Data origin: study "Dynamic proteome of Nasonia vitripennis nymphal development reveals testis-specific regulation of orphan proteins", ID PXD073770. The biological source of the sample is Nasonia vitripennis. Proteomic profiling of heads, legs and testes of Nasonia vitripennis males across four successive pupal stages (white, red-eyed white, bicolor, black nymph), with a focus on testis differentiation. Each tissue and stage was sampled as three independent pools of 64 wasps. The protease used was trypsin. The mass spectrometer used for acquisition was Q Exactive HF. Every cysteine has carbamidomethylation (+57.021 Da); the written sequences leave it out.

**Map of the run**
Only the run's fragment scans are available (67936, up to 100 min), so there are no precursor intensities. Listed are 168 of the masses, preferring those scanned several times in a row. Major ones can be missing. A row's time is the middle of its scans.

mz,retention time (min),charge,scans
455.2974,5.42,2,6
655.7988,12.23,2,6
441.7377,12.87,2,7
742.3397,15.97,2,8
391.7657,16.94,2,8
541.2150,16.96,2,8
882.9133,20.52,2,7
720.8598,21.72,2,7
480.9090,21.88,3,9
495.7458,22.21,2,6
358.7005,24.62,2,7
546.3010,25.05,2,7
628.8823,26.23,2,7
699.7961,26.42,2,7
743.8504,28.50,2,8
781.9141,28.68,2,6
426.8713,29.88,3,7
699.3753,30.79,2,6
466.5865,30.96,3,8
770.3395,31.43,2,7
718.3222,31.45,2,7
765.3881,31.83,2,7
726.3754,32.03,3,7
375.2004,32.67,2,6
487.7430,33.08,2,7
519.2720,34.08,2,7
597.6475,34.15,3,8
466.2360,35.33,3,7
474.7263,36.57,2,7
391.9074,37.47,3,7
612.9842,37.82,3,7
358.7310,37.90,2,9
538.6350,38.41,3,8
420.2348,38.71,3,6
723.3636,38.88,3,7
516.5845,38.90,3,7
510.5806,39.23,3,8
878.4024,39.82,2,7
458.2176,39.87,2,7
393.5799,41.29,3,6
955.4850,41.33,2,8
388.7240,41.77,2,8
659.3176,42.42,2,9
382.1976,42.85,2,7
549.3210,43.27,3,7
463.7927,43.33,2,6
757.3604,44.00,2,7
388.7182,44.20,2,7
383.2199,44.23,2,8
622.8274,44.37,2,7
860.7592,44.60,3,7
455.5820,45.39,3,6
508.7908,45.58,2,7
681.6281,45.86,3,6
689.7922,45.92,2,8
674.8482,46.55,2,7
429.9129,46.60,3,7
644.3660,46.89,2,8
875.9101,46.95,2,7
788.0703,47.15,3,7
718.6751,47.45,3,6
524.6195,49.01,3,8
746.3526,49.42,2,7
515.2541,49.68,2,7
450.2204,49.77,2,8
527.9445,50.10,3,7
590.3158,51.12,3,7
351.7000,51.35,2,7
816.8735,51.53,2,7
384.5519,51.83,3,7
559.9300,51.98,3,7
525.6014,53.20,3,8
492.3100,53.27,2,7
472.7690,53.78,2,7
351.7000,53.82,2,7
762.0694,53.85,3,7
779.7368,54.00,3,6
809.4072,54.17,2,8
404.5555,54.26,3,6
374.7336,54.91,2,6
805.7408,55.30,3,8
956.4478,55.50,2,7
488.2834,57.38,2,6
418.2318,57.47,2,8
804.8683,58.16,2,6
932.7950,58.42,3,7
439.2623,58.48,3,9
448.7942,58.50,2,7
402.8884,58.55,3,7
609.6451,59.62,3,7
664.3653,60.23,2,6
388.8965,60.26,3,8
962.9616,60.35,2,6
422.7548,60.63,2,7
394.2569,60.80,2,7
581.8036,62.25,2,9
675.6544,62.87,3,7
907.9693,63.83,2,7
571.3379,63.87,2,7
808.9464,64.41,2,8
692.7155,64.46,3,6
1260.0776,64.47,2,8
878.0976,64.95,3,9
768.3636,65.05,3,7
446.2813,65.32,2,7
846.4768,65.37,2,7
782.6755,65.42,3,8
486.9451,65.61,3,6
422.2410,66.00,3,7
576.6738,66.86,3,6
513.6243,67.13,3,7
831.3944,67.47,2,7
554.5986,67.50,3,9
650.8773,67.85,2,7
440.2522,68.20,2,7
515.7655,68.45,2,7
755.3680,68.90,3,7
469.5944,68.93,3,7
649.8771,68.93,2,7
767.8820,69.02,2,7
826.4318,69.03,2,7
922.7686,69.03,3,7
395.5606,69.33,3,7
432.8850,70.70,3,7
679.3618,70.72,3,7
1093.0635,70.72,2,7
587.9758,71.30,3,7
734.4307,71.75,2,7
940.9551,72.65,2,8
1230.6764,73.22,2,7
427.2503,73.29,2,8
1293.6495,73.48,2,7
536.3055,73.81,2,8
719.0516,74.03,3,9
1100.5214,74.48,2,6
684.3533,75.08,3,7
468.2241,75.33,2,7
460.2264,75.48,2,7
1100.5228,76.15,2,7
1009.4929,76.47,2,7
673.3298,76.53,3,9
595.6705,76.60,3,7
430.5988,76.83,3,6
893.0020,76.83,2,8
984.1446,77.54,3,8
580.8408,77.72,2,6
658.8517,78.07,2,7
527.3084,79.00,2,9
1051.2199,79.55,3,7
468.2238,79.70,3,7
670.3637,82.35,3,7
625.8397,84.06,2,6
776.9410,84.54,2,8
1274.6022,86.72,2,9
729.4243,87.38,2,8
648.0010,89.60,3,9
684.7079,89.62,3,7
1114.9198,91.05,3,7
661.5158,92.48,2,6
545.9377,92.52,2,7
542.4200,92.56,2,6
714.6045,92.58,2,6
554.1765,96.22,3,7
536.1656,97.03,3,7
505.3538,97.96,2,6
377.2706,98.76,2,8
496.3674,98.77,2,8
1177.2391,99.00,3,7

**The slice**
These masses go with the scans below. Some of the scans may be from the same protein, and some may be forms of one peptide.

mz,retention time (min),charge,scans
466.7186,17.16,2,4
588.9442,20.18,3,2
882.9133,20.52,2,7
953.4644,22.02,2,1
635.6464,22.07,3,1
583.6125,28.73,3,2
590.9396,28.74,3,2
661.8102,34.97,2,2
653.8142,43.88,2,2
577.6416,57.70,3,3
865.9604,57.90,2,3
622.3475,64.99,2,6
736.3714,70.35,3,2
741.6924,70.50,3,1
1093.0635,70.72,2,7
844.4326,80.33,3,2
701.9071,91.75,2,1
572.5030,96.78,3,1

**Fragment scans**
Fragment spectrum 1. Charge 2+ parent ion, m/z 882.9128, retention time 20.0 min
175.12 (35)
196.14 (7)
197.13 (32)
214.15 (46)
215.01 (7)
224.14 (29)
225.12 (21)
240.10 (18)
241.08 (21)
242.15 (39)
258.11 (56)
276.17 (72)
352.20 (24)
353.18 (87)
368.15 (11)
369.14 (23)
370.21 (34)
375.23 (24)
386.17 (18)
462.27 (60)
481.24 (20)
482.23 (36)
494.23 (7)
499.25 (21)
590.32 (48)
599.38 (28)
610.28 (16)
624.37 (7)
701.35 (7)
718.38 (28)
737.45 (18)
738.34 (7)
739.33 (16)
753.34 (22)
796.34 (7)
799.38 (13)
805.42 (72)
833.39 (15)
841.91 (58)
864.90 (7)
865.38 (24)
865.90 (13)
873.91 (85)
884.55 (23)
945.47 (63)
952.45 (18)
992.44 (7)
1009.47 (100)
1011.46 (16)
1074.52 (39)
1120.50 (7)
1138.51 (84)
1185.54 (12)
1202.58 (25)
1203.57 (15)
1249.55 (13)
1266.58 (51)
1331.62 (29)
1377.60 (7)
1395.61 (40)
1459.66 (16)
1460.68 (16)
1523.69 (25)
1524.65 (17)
Likeliest peptide: QLQEQEGM[Oxidation]SQQSVTR
Reliability: 99%
Fragment ions:
  175.12 y1
  214.15 a2
  224.14 b2-H2O
  225.12 b2-NH3
  240.10 QE-H2O internal
  242.15 b2
  258.11 QE internal
  276.17 y2
  352.20 b3-H2O
  353.18 b3-NH3
  368.15 QEQ-H2O internal
  370.21 b3
  375.23 y3
  386.17 QEQ internal
  462.27 y4
  481.24 b4-H2O
  482.23 b4-NH3
  499.25 b4
  590.32 y5
  610.28 b5-NH3
  701.35 y6-NH3
  718.38 y6
  738.34 b6-H2O
  739.33 b6-NH3
  753.34 y13-H2O^2
  796.34 b7-NH3
  805.42 y7
  873.91 prec-H2O^2
  945.47 y9-CH4SO
  952.45 y8
  992.44 y9-NH3
  1009.47 y9
  1074.52 y10-CH4SO
  1120.50 y10-H2O
  1138.51 y10
  1249.55 y11-NH3
  1266.58 y11
  1331.62 y12-CH4SO
  1377.60 y12-H2O
  1395.61 y12

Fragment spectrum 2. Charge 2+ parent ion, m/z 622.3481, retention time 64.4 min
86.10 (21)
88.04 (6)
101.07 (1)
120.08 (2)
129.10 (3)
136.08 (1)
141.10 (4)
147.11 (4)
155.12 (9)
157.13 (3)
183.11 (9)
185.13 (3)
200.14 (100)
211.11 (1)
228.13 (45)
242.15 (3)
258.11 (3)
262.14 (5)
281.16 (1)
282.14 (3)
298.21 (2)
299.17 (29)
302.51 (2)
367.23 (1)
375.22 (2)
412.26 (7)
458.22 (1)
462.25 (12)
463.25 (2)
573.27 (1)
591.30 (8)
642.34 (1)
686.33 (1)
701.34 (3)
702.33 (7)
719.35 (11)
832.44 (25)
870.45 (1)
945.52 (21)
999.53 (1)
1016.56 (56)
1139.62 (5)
Likeliest peptide: NIALLQESLDK
Reliability: 99%
Fragment ions:
  86.10 Imm-L/I
  88.04 Imm-D
  101.07 Imm-Q
  129.10 y1-H2O
  147.11 y1
  157.13 IA-CO internal
  185.13 IA internal
  200.14 a2
  211.11 b2-NH3
  228.13 b2
  242.15 LQ internal
  258.11 QE internal
  262.14 y2
  281.16 b3-H2O
  282.14 b3-NH3
  298.21 IAL internal
  299.17 b3
  375.22 y3
  412.26 b4
  462.25 y4
  591.30 y5
  701.34 y6-H2O
  702.33 y6-NH3
  719.35 y6
  832.44 y7
  945.52 y8
  999.53 y9-NH3
  1016.56 y9

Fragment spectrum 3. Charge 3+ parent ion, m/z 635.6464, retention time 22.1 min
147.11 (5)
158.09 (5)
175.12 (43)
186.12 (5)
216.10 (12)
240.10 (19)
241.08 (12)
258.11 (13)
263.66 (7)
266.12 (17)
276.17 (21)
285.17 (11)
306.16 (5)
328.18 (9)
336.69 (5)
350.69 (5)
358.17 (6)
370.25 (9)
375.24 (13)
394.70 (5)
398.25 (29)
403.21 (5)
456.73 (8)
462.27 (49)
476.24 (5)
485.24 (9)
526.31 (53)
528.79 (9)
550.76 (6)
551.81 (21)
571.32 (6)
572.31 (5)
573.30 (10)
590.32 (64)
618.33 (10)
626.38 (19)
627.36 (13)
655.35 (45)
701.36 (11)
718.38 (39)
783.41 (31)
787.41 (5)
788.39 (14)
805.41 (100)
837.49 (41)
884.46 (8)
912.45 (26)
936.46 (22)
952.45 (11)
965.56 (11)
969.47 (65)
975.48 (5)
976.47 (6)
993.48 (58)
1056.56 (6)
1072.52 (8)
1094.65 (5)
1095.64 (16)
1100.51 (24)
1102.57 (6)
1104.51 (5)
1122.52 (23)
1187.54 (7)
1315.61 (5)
Relative to scan 1, this peptide measures about 140.11 Da heavier. Recurring here: scan 1's y1, y2, y3, y4, y5, y6 and y7.
Likeliest peptide: RQLQEQEGMSQQSVTR
Reliability: 99%
Fragment ions:
  158.09 y1-NH3
  175.12 y1
  216.10 SQ internal
  240.10 QE-H2O internal
  258.11 QE internal
  263.66 b4^2
  276.17 y2
  285.17 b2
  328.18 b5^2
  350.69 y6-H2O^2
  370.25 a3
  375.24 y3
  394.70 y7-NH3^2
  398.25 b3
  403.21 y7^2
  456.73 b7^2
  462.27 y4
  476.24 b8-H2O^2
  485.24 b8^2
  526.31 b4
  550.76 b9^2
  572.31 y5-H2O
  573.30 y5-NH3
  590.32 y5
  655.35 b5
  701.36 y6-NH3
  718.38 y6
  783.41 b6
  787.41 y7-H2O
  788.39 y7-NH3
  805.41 y7
  912.45 b7
  936.46 y8
  952.45 b8-NH3
  969.47 b8
  993.48 y9
  1072.52 a9
  1100.51 b9
  1104.51 y10-H2O
  1122.52 y10
  1187.54 b10
  1315.61 b11

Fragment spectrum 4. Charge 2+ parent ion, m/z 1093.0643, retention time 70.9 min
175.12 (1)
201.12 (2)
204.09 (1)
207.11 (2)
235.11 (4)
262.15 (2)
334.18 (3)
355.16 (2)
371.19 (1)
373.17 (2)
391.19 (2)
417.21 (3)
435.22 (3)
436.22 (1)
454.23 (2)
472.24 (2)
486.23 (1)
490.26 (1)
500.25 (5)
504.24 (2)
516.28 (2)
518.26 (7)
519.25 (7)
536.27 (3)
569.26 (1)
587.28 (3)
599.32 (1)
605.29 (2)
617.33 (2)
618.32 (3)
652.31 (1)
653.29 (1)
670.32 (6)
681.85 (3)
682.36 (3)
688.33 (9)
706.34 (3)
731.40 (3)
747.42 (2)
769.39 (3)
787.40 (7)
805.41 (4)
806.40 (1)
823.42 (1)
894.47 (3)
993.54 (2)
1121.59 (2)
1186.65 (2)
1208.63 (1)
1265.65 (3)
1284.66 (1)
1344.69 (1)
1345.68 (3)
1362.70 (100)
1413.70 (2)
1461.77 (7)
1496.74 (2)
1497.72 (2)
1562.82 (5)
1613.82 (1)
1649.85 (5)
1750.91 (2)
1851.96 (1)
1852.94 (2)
Likeliest peptide: SFVTTSTVPGSQVYLVQESR
Reliability: 99%
Fragment ions:
  175.12 y1
  201.12 VT internal
  207.11 a2
  235.11 b2
  262.15 y2
  334.18 b3
  391.19 y3
  417.21 b4-H2O
  435.22 b4
  518.26 b5-H2O
  519.25 y4
  536.27 b5
  605.29 b6-H2O
  618.32 y5
  681.85 y12^2
  682.36 y12^2 isotope
  706.34 b7-H2O
  731.40 y6
  805.41 b8-H2O
  823.42 b8
  894.47 y7
  993.54 y8
  1121.59 y9
  1208.63 y10
  1265.65 y11
  1344.69 y12-H2O
  1345.68 y12-NH3
  1362.70 y12
  1461.77 y13
  1562.82 y14
  1649.85 y15
  1750.91 y16
  1851.96 y17

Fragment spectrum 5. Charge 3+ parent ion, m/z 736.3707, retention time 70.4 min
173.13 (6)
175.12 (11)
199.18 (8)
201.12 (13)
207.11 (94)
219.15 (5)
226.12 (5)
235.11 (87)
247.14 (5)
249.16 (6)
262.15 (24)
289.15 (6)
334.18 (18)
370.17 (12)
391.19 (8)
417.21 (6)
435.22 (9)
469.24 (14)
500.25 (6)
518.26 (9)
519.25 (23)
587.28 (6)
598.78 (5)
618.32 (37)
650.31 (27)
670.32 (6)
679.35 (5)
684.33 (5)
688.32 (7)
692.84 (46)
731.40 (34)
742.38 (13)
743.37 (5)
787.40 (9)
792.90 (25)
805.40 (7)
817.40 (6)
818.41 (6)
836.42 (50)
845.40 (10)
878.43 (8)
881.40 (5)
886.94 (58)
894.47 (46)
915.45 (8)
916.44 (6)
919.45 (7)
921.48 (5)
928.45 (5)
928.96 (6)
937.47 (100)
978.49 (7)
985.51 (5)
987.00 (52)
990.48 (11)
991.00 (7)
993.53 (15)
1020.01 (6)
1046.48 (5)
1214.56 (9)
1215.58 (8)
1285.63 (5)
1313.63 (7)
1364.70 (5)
Likeliest peptide: unidentified

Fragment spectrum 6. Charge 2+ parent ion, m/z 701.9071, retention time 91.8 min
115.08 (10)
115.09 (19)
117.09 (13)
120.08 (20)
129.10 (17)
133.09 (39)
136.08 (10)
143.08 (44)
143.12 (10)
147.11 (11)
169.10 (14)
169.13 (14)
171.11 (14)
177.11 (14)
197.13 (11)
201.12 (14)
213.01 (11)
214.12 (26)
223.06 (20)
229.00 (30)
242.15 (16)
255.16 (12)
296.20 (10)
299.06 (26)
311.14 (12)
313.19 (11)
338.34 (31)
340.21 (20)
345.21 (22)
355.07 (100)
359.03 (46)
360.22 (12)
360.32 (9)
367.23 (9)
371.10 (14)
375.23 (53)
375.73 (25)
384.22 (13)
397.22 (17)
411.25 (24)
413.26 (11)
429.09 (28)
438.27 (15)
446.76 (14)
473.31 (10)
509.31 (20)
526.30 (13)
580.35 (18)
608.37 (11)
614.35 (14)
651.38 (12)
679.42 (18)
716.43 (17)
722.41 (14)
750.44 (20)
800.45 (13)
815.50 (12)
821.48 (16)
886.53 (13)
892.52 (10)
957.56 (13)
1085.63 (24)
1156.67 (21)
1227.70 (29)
Likeliest peptide: GLM[Oxidation]KQIAEQKLK
Reliability: 30%
Fragment ions:
  129.10 y1-H2O
  143.12 a2
  147.11 y1
  171.11 b2
  716.43 y6
  957.56 y8

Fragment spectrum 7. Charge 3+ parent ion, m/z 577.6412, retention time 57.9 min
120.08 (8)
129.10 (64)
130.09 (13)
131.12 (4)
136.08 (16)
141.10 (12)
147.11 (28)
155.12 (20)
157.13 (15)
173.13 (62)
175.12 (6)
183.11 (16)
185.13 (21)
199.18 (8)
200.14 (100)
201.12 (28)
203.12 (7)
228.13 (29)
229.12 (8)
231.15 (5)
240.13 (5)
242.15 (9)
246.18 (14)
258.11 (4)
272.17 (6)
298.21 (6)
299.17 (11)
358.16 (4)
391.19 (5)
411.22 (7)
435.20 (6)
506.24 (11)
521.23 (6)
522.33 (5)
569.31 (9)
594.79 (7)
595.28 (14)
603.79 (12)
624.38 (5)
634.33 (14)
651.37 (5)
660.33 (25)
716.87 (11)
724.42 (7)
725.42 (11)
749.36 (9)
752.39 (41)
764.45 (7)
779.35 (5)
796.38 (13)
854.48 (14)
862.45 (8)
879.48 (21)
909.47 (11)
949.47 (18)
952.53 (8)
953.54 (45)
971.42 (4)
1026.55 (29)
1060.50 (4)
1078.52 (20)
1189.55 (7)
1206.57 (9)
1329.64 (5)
Relative to scan 2, this peptide measures about 487.22 Da heavier. Shared peaks include that scan's b2, b3 and y1. Shifted by that mass: that scan's y2 to 749.36 (y6 here), y3 to 862.45 (y7 here), y4 to 949.47 (y8 here), y5 to 1078.52 (y9 here), y6 to 1206.57 (y10 here).
Likeliest peptide: NIALLQESLDKACQK
Reliability: 99%
Fragment ions:
  129.10 y1-H2O
  130.09 y1-NH3
  147.11 y1
  157.13 IA-CO internal
  173.13 SL-CO internal
  183.11 SL-H2O internal
  185.13 IA internal
  200.14 a2
  201.12 SL internal
  228.13 b2
  229.12 LD internal
  242.15 LQ internal
  258.11 QE internal
  298.21 IAL internal
  299.17 b3
  435.20 y3
  506.24 y4
  594.79 y10-H2O^2
  595.28 y10-NH3^2
  603.79 y10^2
  634.33 y5
  660.33 y11^2
  716.87 y12^2
  749.36 y6
  752.39 y13^2
  862.45 y7
  949.47 y8
  1060.50 y9-H2O
  1078.52 y9
  1189.55 y10-NH3
  1206.57 y10
Probable second peptide in the scan: KFDIEYIVK (2+), giving y2 246.18, b3 391.19, y4 522.33, y5 651.37, y6 764.45, b6 796.38, y7 879.48, b7 909.47, y8 1026.55

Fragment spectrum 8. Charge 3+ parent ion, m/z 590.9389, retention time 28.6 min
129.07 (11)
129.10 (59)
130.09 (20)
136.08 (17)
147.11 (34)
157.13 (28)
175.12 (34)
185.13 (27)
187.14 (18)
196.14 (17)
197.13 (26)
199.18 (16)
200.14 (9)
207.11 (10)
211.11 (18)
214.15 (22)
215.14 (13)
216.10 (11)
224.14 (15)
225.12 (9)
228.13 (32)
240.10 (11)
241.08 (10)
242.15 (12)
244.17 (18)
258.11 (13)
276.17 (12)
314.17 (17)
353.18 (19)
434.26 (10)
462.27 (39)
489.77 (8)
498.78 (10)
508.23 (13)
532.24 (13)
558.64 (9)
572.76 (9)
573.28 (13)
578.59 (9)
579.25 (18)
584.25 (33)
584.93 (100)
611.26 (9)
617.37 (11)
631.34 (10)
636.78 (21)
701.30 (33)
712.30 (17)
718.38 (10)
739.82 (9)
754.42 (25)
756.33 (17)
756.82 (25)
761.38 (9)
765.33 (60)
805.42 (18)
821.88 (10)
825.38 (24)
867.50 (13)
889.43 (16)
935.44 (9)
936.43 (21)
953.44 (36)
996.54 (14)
Relative to scan 1, this peptide measures about 5.98 Da heavier. Recurring here: that scan's b2, y1, y2, y4, y6 and y7.
Likeliest peptide: QLQEQEGMSQQSVTR with a sodium ion in place of a proton (+21.982 Da); the site is not settled
Reliability: 90%
Fragment ions:
  175.12 y1
  214.15 a2
  224.14 b2-H2O
  225.12 b2-NH3
  242.15 b2
  276.17 y2
  353.18 b3-NH3
  462.27 y4
  572.76 y10^2
  584.93 prec-H2O^3
  636.78 y11^2
  701.30 y12^2
  718.38 y6
  756.33 y13-H2O^2
  756.82 y13-NH3^2
  765.33 y13^2
  805.42 y7
  821.88 y14^2

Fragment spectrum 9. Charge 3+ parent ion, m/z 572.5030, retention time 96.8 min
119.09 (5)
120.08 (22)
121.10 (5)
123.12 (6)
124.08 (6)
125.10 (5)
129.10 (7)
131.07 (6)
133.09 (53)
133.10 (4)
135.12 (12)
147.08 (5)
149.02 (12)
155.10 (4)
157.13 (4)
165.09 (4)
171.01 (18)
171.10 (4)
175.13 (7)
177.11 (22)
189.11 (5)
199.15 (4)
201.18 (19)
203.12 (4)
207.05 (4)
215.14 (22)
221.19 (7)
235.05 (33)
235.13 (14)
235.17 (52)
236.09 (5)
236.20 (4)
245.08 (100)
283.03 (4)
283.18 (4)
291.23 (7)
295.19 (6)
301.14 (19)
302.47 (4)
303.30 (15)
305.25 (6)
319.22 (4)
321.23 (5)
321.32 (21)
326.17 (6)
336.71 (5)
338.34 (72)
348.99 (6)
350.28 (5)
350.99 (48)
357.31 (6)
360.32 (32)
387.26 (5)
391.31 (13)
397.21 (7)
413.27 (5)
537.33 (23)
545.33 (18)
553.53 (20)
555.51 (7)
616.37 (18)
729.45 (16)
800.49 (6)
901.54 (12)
Likeliest peptide: no reliable match

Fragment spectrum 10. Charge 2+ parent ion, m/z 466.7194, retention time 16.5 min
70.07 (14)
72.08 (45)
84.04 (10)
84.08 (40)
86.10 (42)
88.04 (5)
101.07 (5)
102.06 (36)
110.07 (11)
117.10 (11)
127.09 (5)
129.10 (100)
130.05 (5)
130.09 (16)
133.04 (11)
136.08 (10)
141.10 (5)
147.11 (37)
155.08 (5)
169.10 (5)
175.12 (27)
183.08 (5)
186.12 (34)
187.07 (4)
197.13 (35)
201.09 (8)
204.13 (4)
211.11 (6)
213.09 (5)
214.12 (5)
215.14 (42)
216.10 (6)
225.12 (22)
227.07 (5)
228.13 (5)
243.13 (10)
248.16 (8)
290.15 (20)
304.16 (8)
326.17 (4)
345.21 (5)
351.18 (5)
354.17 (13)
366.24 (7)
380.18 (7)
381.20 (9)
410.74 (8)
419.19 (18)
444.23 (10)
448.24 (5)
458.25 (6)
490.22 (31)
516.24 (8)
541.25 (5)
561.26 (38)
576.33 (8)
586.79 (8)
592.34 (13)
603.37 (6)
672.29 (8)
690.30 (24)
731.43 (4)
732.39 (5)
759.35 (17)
Likeliest peptide: ELEAAEDR
Reliability: 99%
Fragment ions:
  84.04 Imm-E-H2O
  86.10 Imm-L/I
  88.04 Imm-D
  102.06 a1
  175.12 y1
  215.14 a2
  225.12 b2-H2O
  243.13 b2
  290.15 y2
  354.17 b3-H2O
  419.19 y3
  490.22 y4
  561.26 y5
  672.29 y6-H2O
  690.30 y6

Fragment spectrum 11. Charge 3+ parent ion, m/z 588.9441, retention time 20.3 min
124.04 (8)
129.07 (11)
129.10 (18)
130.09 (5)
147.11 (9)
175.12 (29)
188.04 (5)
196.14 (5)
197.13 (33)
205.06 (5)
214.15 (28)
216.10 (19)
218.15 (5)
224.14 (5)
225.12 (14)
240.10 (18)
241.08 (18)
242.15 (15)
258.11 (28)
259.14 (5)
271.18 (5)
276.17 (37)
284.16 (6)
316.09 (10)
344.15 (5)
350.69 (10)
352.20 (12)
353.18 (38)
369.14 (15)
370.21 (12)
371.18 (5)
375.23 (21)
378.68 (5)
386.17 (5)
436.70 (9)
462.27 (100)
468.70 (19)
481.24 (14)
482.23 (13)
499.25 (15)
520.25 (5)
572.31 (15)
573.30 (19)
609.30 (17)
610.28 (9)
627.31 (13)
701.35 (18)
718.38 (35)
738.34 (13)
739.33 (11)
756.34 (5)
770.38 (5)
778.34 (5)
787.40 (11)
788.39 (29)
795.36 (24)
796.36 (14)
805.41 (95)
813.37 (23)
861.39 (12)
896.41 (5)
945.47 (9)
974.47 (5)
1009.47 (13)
Same neutral mass as scan 1, at another charge and at about the same time. Shared peaks include that scan's b4, y1, y2, y3, y4, y6, y7 and y9.
Likeliest peptide: QLQEQEGM[Oxidation]SQQSVTR
Reliability: 99%
Fragment ions:
  175.12 y1
  205.06 GM[Oxidation] internal
  214.15 a2
  216.10 SQ internal
  224.14 b2-H2O
  225.12 b2-NH3
  240.10 QE-H2O internal
  242.15 b2
  258.11 QE internal
  259.14 y2-NH3
  276.17 y2
  344.15 SQQ internal
  350.69 y6-H2O^2
  352.20 b3-H2O
  353.18 b3-NH3
  370.21 b3
  375.23 y3
  386.17 QEQ internal
  462.27 y4
  481.24 b4-H2O
  482.23 b4-NH3
  499.25 b4
  572.31 y5-H2O
  573.30 y5-NH3
  609.30 b5-H2O
  610.28 b5-NH3
  627.31 b5
  718.38 y6
  738.34 b6-H2O
  739.33 b6-NH3
  787.40 y7-H2O
  788.39 y7-NH3
  795.36 b7-H2O
  805.41 y7
  813.37 b7
  896.41 b8-CH4SO
  945.47 y9-CH4SO
  1009.47 y9

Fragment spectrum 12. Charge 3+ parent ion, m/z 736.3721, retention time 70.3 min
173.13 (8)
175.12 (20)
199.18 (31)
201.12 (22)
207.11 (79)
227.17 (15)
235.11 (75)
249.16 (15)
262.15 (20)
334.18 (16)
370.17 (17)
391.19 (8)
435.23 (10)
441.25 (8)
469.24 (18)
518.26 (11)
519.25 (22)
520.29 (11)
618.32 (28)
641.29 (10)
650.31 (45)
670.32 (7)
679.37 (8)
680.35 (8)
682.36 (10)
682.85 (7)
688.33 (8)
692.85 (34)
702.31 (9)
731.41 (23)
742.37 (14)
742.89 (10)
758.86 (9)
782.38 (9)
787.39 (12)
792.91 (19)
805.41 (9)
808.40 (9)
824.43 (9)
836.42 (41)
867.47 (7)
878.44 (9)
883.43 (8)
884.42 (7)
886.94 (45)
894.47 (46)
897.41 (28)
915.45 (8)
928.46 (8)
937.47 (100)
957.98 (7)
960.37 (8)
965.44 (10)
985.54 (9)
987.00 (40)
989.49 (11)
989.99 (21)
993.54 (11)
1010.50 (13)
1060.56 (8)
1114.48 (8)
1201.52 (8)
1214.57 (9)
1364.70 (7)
Likeliest peptide: none found

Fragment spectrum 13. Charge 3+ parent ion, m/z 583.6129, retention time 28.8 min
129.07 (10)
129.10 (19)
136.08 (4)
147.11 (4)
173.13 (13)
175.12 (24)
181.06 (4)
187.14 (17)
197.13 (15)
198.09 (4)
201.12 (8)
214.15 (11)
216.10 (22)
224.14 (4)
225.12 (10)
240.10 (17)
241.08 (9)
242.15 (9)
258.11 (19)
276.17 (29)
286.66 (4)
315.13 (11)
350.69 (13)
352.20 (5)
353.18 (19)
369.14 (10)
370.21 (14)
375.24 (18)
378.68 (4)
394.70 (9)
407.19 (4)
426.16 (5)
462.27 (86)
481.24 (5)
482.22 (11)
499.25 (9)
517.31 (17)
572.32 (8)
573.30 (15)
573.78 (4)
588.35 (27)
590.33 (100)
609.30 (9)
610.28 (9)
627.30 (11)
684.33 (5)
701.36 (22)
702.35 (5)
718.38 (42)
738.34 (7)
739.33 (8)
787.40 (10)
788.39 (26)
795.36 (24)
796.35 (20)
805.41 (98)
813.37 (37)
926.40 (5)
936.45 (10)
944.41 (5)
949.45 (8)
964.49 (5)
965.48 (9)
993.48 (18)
Compared with scan 11, the neutral mass is about 15.99 Da lighter. The peaks in common include scan 11's b5, b7, y1, y2, y3, y4, y6 and y7. Moved by the same mass: that scan's y9 to 993.48.
Likeliest peptide: QLQEQEGMSQQSVTR
Reliability: 99%
Fragment ions:
  173.13 VT-CO internal
  175.12 y1
  198.09 SQ-H2O internal
  201.12 VT internal
  214.15 a2
  216.10 SQ internal
  224.14 b2-H2O
  225.12 b2-NH3
  242.15 b2
  276.17 y2
  286.66 y5-H2O^2
  315.13 QEG internal
  350.69 y6-H2O^2
  352.20 b3-H2O
  353.18 b3-NH3
  370.21 b3
  375.24 y3
  394.70 y7-NH3^2
  462.27 y4
  481.24 b4-H2O
  482.22 b4-NH3
  499.25 b4
  572.32 y5-H2O
  573.30 y5-NH3
  590.33 y5
  609.30 b5-H2O
  610.28 b5-NH3
  627.30 b5
  701.36 y6-NH3
  718.38 y6
  738.34 b6-H2O
  739.33 b6-NH3
  787.40 y7-H2O
  788.39 y7-NH3
  795.36 b7-H2O
  796.35 b7-NH3
  805.41 y7
  813.37 b7
  926.40 b8-H2O
  936.45 y8
  944.41 b8
  993.48 y9

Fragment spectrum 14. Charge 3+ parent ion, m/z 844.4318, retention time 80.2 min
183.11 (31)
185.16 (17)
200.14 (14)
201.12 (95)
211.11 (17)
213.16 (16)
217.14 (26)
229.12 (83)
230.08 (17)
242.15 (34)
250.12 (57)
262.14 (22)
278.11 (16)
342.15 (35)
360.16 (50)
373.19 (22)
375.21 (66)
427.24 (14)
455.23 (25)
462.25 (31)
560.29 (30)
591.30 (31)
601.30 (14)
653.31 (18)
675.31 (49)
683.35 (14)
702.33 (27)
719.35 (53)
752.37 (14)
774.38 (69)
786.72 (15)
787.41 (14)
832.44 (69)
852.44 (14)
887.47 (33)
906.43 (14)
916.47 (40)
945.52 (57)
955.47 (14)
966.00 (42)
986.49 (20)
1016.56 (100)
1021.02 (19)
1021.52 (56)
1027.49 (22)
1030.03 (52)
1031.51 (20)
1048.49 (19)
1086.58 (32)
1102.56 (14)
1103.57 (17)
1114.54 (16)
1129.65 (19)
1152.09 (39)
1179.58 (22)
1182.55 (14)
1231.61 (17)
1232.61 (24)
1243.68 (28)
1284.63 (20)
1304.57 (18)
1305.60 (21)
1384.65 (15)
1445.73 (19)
Against scan 2, this peptide measures about 1287.59 Da heavier. Shared peaks include scan 2's y2, y4, y5, y6, y7, y8 and y9.
Likeliest peptide: EVMIQVEEDSKNIALLQESLDK
Reliability: 99%
Fragment ions:
  201.12 a2
  211.11 b2-H2O
  229.12 b2
  242.15 IQ internal
  262.14 y2
  342.15 b3-H2O
  360.16 b3
  373.19 MIQ internal
  455.23 b4-H2O
  462.25 y4
  591.30 y5
  601.30 b5
  683.35 b6-NH3
  702.33 y6-NH3
  719.35 y6
  787.41 y14^2
  832.44 y7
  916.47 y16^2
  945.52 y8
  966.00 y17^2
  1016.56 y9
  1021.02 y18-H2O^2
  1021.52 y18-NH3^2
  1030.03 y18^2
  1086.58 y19^2
  1129.65 y10
  1152.09 y20^2
  1243.68 y11
  1384.65 b12-H2O

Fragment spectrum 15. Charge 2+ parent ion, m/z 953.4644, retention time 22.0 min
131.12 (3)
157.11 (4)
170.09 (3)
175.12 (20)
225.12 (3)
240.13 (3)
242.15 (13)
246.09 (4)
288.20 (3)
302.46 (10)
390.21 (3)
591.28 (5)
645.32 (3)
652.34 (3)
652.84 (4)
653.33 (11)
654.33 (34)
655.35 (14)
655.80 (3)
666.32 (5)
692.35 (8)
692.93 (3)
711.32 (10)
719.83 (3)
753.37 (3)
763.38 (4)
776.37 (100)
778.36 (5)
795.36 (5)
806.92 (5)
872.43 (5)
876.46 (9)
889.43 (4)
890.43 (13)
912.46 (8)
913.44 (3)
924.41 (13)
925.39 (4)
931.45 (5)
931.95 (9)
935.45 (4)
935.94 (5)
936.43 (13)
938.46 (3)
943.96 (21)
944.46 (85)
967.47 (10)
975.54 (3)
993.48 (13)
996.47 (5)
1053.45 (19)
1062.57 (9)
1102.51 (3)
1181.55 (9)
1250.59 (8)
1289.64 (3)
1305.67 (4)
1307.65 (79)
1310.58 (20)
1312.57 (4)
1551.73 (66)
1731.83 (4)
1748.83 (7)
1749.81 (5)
Likeliest peptide: RQLQEQEGMSQQSVTR isolated at M+1
Reliability: 45%
Fragment ions:
  157.11 y1-H2O
  175.12 y1
  655.35 b5
  912.46 b7
  943.96 prec-H2O^2
  944.46 prec-NH3^2
  993.48 y9
  1250.59 y11
  1731.83 y15-NH3
  1748.83 y15

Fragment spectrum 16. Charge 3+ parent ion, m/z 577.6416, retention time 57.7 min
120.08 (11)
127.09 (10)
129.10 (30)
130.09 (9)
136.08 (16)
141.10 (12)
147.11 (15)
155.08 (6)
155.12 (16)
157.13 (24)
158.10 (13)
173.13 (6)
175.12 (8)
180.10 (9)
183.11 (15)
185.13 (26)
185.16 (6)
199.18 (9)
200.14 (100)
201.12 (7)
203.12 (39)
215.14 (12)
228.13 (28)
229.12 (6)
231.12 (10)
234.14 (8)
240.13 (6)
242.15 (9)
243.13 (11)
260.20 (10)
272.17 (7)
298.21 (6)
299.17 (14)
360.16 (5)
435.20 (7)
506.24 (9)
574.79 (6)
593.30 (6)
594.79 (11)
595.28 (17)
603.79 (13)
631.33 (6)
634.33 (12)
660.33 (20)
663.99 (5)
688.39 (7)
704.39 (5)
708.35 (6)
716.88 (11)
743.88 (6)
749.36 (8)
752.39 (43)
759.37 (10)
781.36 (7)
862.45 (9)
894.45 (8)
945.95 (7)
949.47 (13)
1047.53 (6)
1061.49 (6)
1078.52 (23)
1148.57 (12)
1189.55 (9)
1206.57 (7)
The same precursor as scan 7 and at about the same time. Recurring here: that scan's y7, y8, y9, y10, y10^2, y11^2, y12^2 and y13^2.
Likeliest peptide: NIALLQESLDKACQK
Reliability: 99%
Fragment ions:
  129.10 y1-H2O
  130.09 y1-NH3
  147.11 y1
  157.13 IA-CO internal
  173.13 SL-CO internal
  183.11 SL-H2O internal
  185.13 IA internal
  200.14 a2
  201.12 SL internal
  228.13 b2
  229.12 LD internal
  242.15 LQ internal
  298.21 IAL internal
  299.17 b3
  435.20 y3
  506.24 y4
  594.79 y10-H2O^2
  595.28 y10-NH3^2
  603.79 y10^2
  634.33 y5
  660.33 y11^2
  716.88 y12^2
  743.88 y13-NH3^2
  749.36 y6
  752.39 y13^2
  862.45 y7
  949.47 y8
  1061.49 y9-NH3
  1078.52 y9
  1189.55 y10-NH3
  1206.57 y10
Probable second peptide in the scan: MVELITDEVNKSDLK (3+), giving b2 231.12, y2 260.20, b3 360.16, y6 704.39, y9 1047.53, y10 1148.57

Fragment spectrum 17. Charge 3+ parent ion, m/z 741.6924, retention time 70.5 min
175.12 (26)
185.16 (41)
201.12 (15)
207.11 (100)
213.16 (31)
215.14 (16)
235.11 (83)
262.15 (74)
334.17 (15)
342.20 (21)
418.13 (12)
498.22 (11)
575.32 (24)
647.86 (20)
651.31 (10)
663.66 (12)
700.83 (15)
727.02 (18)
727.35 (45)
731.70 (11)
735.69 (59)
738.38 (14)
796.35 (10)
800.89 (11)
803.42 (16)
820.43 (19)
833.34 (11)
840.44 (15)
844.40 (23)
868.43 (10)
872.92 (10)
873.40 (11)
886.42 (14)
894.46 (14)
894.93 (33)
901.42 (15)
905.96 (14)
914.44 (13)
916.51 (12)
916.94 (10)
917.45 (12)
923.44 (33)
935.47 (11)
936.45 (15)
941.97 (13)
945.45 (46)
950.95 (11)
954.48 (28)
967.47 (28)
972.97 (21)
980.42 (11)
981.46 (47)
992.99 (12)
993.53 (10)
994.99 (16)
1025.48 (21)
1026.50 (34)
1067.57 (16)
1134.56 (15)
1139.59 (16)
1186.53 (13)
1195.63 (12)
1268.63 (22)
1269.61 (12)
Likeliest peptide: no peptide assigned

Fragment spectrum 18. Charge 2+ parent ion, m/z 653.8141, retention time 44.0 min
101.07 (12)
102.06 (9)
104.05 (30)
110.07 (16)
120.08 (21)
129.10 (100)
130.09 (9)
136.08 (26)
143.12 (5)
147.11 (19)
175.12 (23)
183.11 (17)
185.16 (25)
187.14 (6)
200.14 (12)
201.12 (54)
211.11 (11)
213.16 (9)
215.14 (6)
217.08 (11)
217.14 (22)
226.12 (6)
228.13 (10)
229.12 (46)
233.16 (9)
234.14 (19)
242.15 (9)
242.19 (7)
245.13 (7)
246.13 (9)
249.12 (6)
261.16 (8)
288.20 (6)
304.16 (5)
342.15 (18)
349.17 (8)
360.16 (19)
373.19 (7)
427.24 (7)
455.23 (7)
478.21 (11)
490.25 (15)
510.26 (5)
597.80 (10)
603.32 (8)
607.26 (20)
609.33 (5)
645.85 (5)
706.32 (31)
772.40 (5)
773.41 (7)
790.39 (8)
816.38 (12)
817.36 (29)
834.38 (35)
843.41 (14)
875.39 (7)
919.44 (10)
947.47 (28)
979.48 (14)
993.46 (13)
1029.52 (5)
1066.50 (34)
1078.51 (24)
Likeliest peptide: EVMIQVEEDSK
Reliability: 99%
Fragment ions:
  101.07 Imm-Q
  102.06 a1
  104.05 Imm-M
  129.10 y1-H2O
  130.09 y1-NH3
  147.11 y1
  200.14 QV-CO internal
  201.12 a2
  211.11 b2-H2O
  217.14 MI-CO internal
  228.13 QV internal
  229.12 b2
  234.14 y2
  242.15 IQ internal
  245.13 MI internal
  342.15 b3-H2O
  349.17 y3
  360.16 b3
  373.19 MIQ internal
  455.23 b4-H2O
  478.21 y4
  607.26 y5
  706.32 y6
  816.38 y7-H2O
  817.36 y7-NH3
  834.38 y7
  947.47 y8
  1078.51 y9

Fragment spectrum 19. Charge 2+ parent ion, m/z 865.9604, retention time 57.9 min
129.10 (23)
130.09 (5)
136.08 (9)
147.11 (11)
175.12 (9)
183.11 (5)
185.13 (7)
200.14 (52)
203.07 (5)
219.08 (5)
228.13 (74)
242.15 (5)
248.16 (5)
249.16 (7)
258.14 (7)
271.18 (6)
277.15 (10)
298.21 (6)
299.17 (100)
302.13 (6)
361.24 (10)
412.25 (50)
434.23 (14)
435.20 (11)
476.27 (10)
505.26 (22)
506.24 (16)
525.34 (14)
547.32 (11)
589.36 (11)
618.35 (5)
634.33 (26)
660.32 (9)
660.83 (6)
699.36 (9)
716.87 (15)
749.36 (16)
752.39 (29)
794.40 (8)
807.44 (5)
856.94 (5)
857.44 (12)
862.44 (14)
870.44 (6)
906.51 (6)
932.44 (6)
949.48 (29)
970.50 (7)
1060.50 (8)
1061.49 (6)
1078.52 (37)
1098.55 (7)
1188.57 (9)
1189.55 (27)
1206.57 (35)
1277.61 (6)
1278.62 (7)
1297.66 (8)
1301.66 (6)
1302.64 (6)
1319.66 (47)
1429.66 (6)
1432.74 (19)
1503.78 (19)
The same neutral mass as scan 16, in a different charge state and at about the same time. The peaks in common include scan 16's y5, y6, y7, y8, y9, y10, y12^2 and y13^2.
Likeliest peptide: NIALLQESLDKACQK
Reliability: 99%
Fragment ions:
  129.10 y1-H2O
  130.09 y1-NH3
  147.11 y1
  185.13 IA internal
  200.14 a2
  228.13 b2
  242.15 LQ internal
  258.14 y2-NH3
  271.18 a3
  298.21 IAL internal
  299.17 b3
  412.25 b4
  435.20 y3
  506.24 y4
  525.34 b5
  634.33 y5
  716.87 y12^2
  749.36 y6
  752.39 y13^2
  857.44 prec-NH3^2
  862.44 y7
  949.48 y8
  1060.50 y9-H2O
  1061.49 y9-NH3
  1078.52 y9
  1188.57 y10-H2O
  1189.55 y10-NH3
  1206.57 y10
  1301.66 y11-H2O
  1302.64 y11-NH3
  1319.66 y11
  1432.74 y12
  1503.78 y13

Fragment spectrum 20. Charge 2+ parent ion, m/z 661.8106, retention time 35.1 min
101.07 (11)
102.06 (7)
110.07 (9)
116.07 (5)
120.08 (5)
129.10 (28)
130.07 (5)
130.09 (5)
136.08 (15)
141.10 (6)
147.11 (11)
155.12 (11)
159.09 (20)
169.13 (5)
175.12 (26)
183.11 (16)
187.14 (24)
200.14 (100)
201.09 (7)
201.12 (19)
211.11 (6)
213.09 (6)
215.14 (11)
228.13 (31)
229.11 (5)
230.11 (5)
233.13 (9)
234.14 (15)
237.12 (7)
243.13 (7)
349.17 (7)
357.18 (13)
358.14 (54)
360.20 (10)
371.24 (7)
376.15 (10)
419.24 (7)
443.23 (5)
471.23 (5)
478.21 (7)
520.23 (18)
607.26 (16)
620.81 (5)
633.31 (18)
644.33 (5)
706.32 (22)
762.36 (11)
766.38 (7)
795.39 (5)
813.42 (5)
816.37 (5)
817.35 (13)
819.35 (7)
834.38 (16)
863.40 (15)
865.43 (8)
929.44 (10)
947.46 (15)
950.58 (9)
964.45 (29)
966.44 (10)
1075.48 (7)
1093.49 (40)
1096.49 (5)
Compared with scan 18, the neutral mass is about 15.99 Da heavier. Recurring here: that scan's y1, y2, y3, y4, y5, y6, y7 and y8. Shifted by that mass: scan 18's b3 to 376.15.
Likeliest peptide: EVM[Oxidation]IQVEEDSK
Reliability: 99%
Fragment ions:
  101.07 Imm-Q
  102.06 a1
  129.10 y1-H2O
  130.09 y1-NH3
  147.11 y1
  201.12 a2
  211.11 b2-H2O
  234.14 y2
  349.17 y3
  358.14 b3-H2O
  376.15 b3
  471.23 b4-H2O
  478.21 y4
  607.26 y5
  706.32 y6
  816.37 y7-H2O
  817.35 y7-NH3
  834.38 y7
  947.46 y8
Probable second peptide in the scan: NIETTELCGGAR (2+), giving y1 175.12, b2 228.13, b3 357.18, y4 360.20, y5 520.23, y6 633.31, y7 762.36, y8 863.40, y9 964.45, y10 1093.49

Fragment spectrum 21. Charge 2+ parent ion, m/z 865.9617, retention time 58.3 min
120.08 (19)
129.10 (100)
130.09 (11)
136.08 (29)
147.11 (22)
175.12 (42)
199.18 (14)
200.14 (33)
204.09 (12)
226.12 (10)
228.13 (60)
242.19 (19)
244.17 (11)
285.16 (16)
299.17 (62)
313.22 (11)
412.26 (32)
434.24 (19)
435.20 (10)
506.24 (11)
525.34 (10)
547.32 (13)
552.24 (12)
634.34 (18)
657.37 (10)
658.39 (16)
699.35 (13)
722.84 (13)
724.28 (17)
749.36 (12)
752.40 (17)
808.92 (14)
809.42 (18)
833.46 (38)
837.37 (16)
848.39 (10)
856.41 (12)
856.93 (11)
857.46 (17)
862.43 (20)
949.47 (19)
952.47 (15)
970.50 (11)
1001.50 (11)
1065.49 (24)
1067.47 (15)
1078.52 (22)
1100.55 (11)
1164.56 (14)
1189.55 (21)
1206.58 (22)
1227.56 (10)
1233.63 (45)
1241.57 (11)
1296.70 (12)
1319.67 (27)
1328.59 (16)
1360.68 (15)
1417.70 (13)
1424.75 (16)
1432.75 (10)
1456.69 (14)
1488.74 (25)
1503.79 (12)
Same precursor as scan 19 and at about the same time. Recurring here: scan 19's y7, y8, y9, y10, y11, y12, y13 and y13^2.
Likeliest peptide: NIALLQESLDKACQK
Reliability: 99%
Fragment ions:
  129.10 y1-H2O
  130.09 y1-NH3
  147.11 y1
  200.14 a2
  228.13 b2
  299.17 b3
  412.26 b4
  435.20 y3
  506.24 y4
  525.34 b5
  634.34 y5
  749.36 y6
  752.40 y13^2
  808.92 y14^2
  809.42 y14^2 isotope
  857.46 prec-NH3^2
  862.43 y7
  949.47 y8
  1078.52 y9
  1189.55 y10-NH3
  1206.58 y10
  1296.70 b12
  1319.67 y11
  1432.75 y12
  1503.79 y13

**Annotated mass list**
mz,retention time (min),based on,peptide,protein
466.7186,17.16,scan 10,ELEAAEDR,Paramyosin (A0A7M7H8N9)
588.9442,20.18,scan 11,QLQEQEGM[Oxidation]SQQSVTR,Paramyosin (A0A7M7H8N9)
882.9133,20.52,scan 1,QLQEQEGM[Oxidation]SQQSVTR,Paramyosin (A0A7M7H8N9)
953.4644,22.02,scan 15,RQLQEQEGMSQQSVTR isolated at M+1 (only a guess),"Paramyosin (A0A7M7H8N9), if the peptide is right"
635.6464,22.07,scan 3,RQLQEQEGMSQQSVTR,Paramyosin (A0A7M7H8N9)
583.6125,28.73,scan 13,QLQEQEGMSQQSVTR,Paramyosin (A0A7M7H8N9)
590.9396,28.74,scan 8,QLQEQEGMSQQSVTR + a sodium ion in place of a proton (+21.982 Da) (site open),Paramyosin (A0A7M7H8N9)
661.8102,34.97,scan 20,EVM[Oxidation]IQVEEDSK,Paramyosin (A0A7M7H8N9)
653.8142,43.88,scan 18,EVMIQVEEDSK,Paramyosin (A0A7M7H8N9)
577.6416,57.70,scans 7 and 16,NIALLQESLDKACQK,Paramyosin (A0A7M7H8N9)
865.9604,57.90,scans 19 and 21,NIALLQESLDKACQK,Paramyosin (A0A7M7H8N9)
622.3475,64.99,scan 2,NIALLQESLDK,Paramyosin (A0A7M7H8N9)
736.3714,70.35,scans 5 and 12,unknown,-
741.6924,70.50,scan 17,unknown,-
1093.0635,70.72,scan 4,SFVTTSTVPGSQVYLVQESR,Paramyosin (A0A7M7H8N9)
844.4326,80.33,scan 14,EVMIQVEEDSKNIALLQESLDK,Paramyosin (A0A7M7H8N9)
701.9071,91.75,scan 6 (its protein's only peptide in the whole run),GLM[Oxidation]KQIAEQKLK (only a guess),"U2 snRNP-associated SURP motif-containing protein (A0A7M7Q9U8), if the peptide is right (rests on one peptide)"
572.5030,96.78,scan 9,unknown,-

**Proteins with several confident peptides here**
- Scans 1, 2, 3, 4, 7, 8, 10, 11, 13, 14, 16, 18, 19, 20 and 21: 8 peptides of Paramyosin (100114679, A0A7M7H8N9). These scans cover residues 778-803, 809-824, 831-838 and 855-874 of its 877 residues. Scan 15 may belong here too.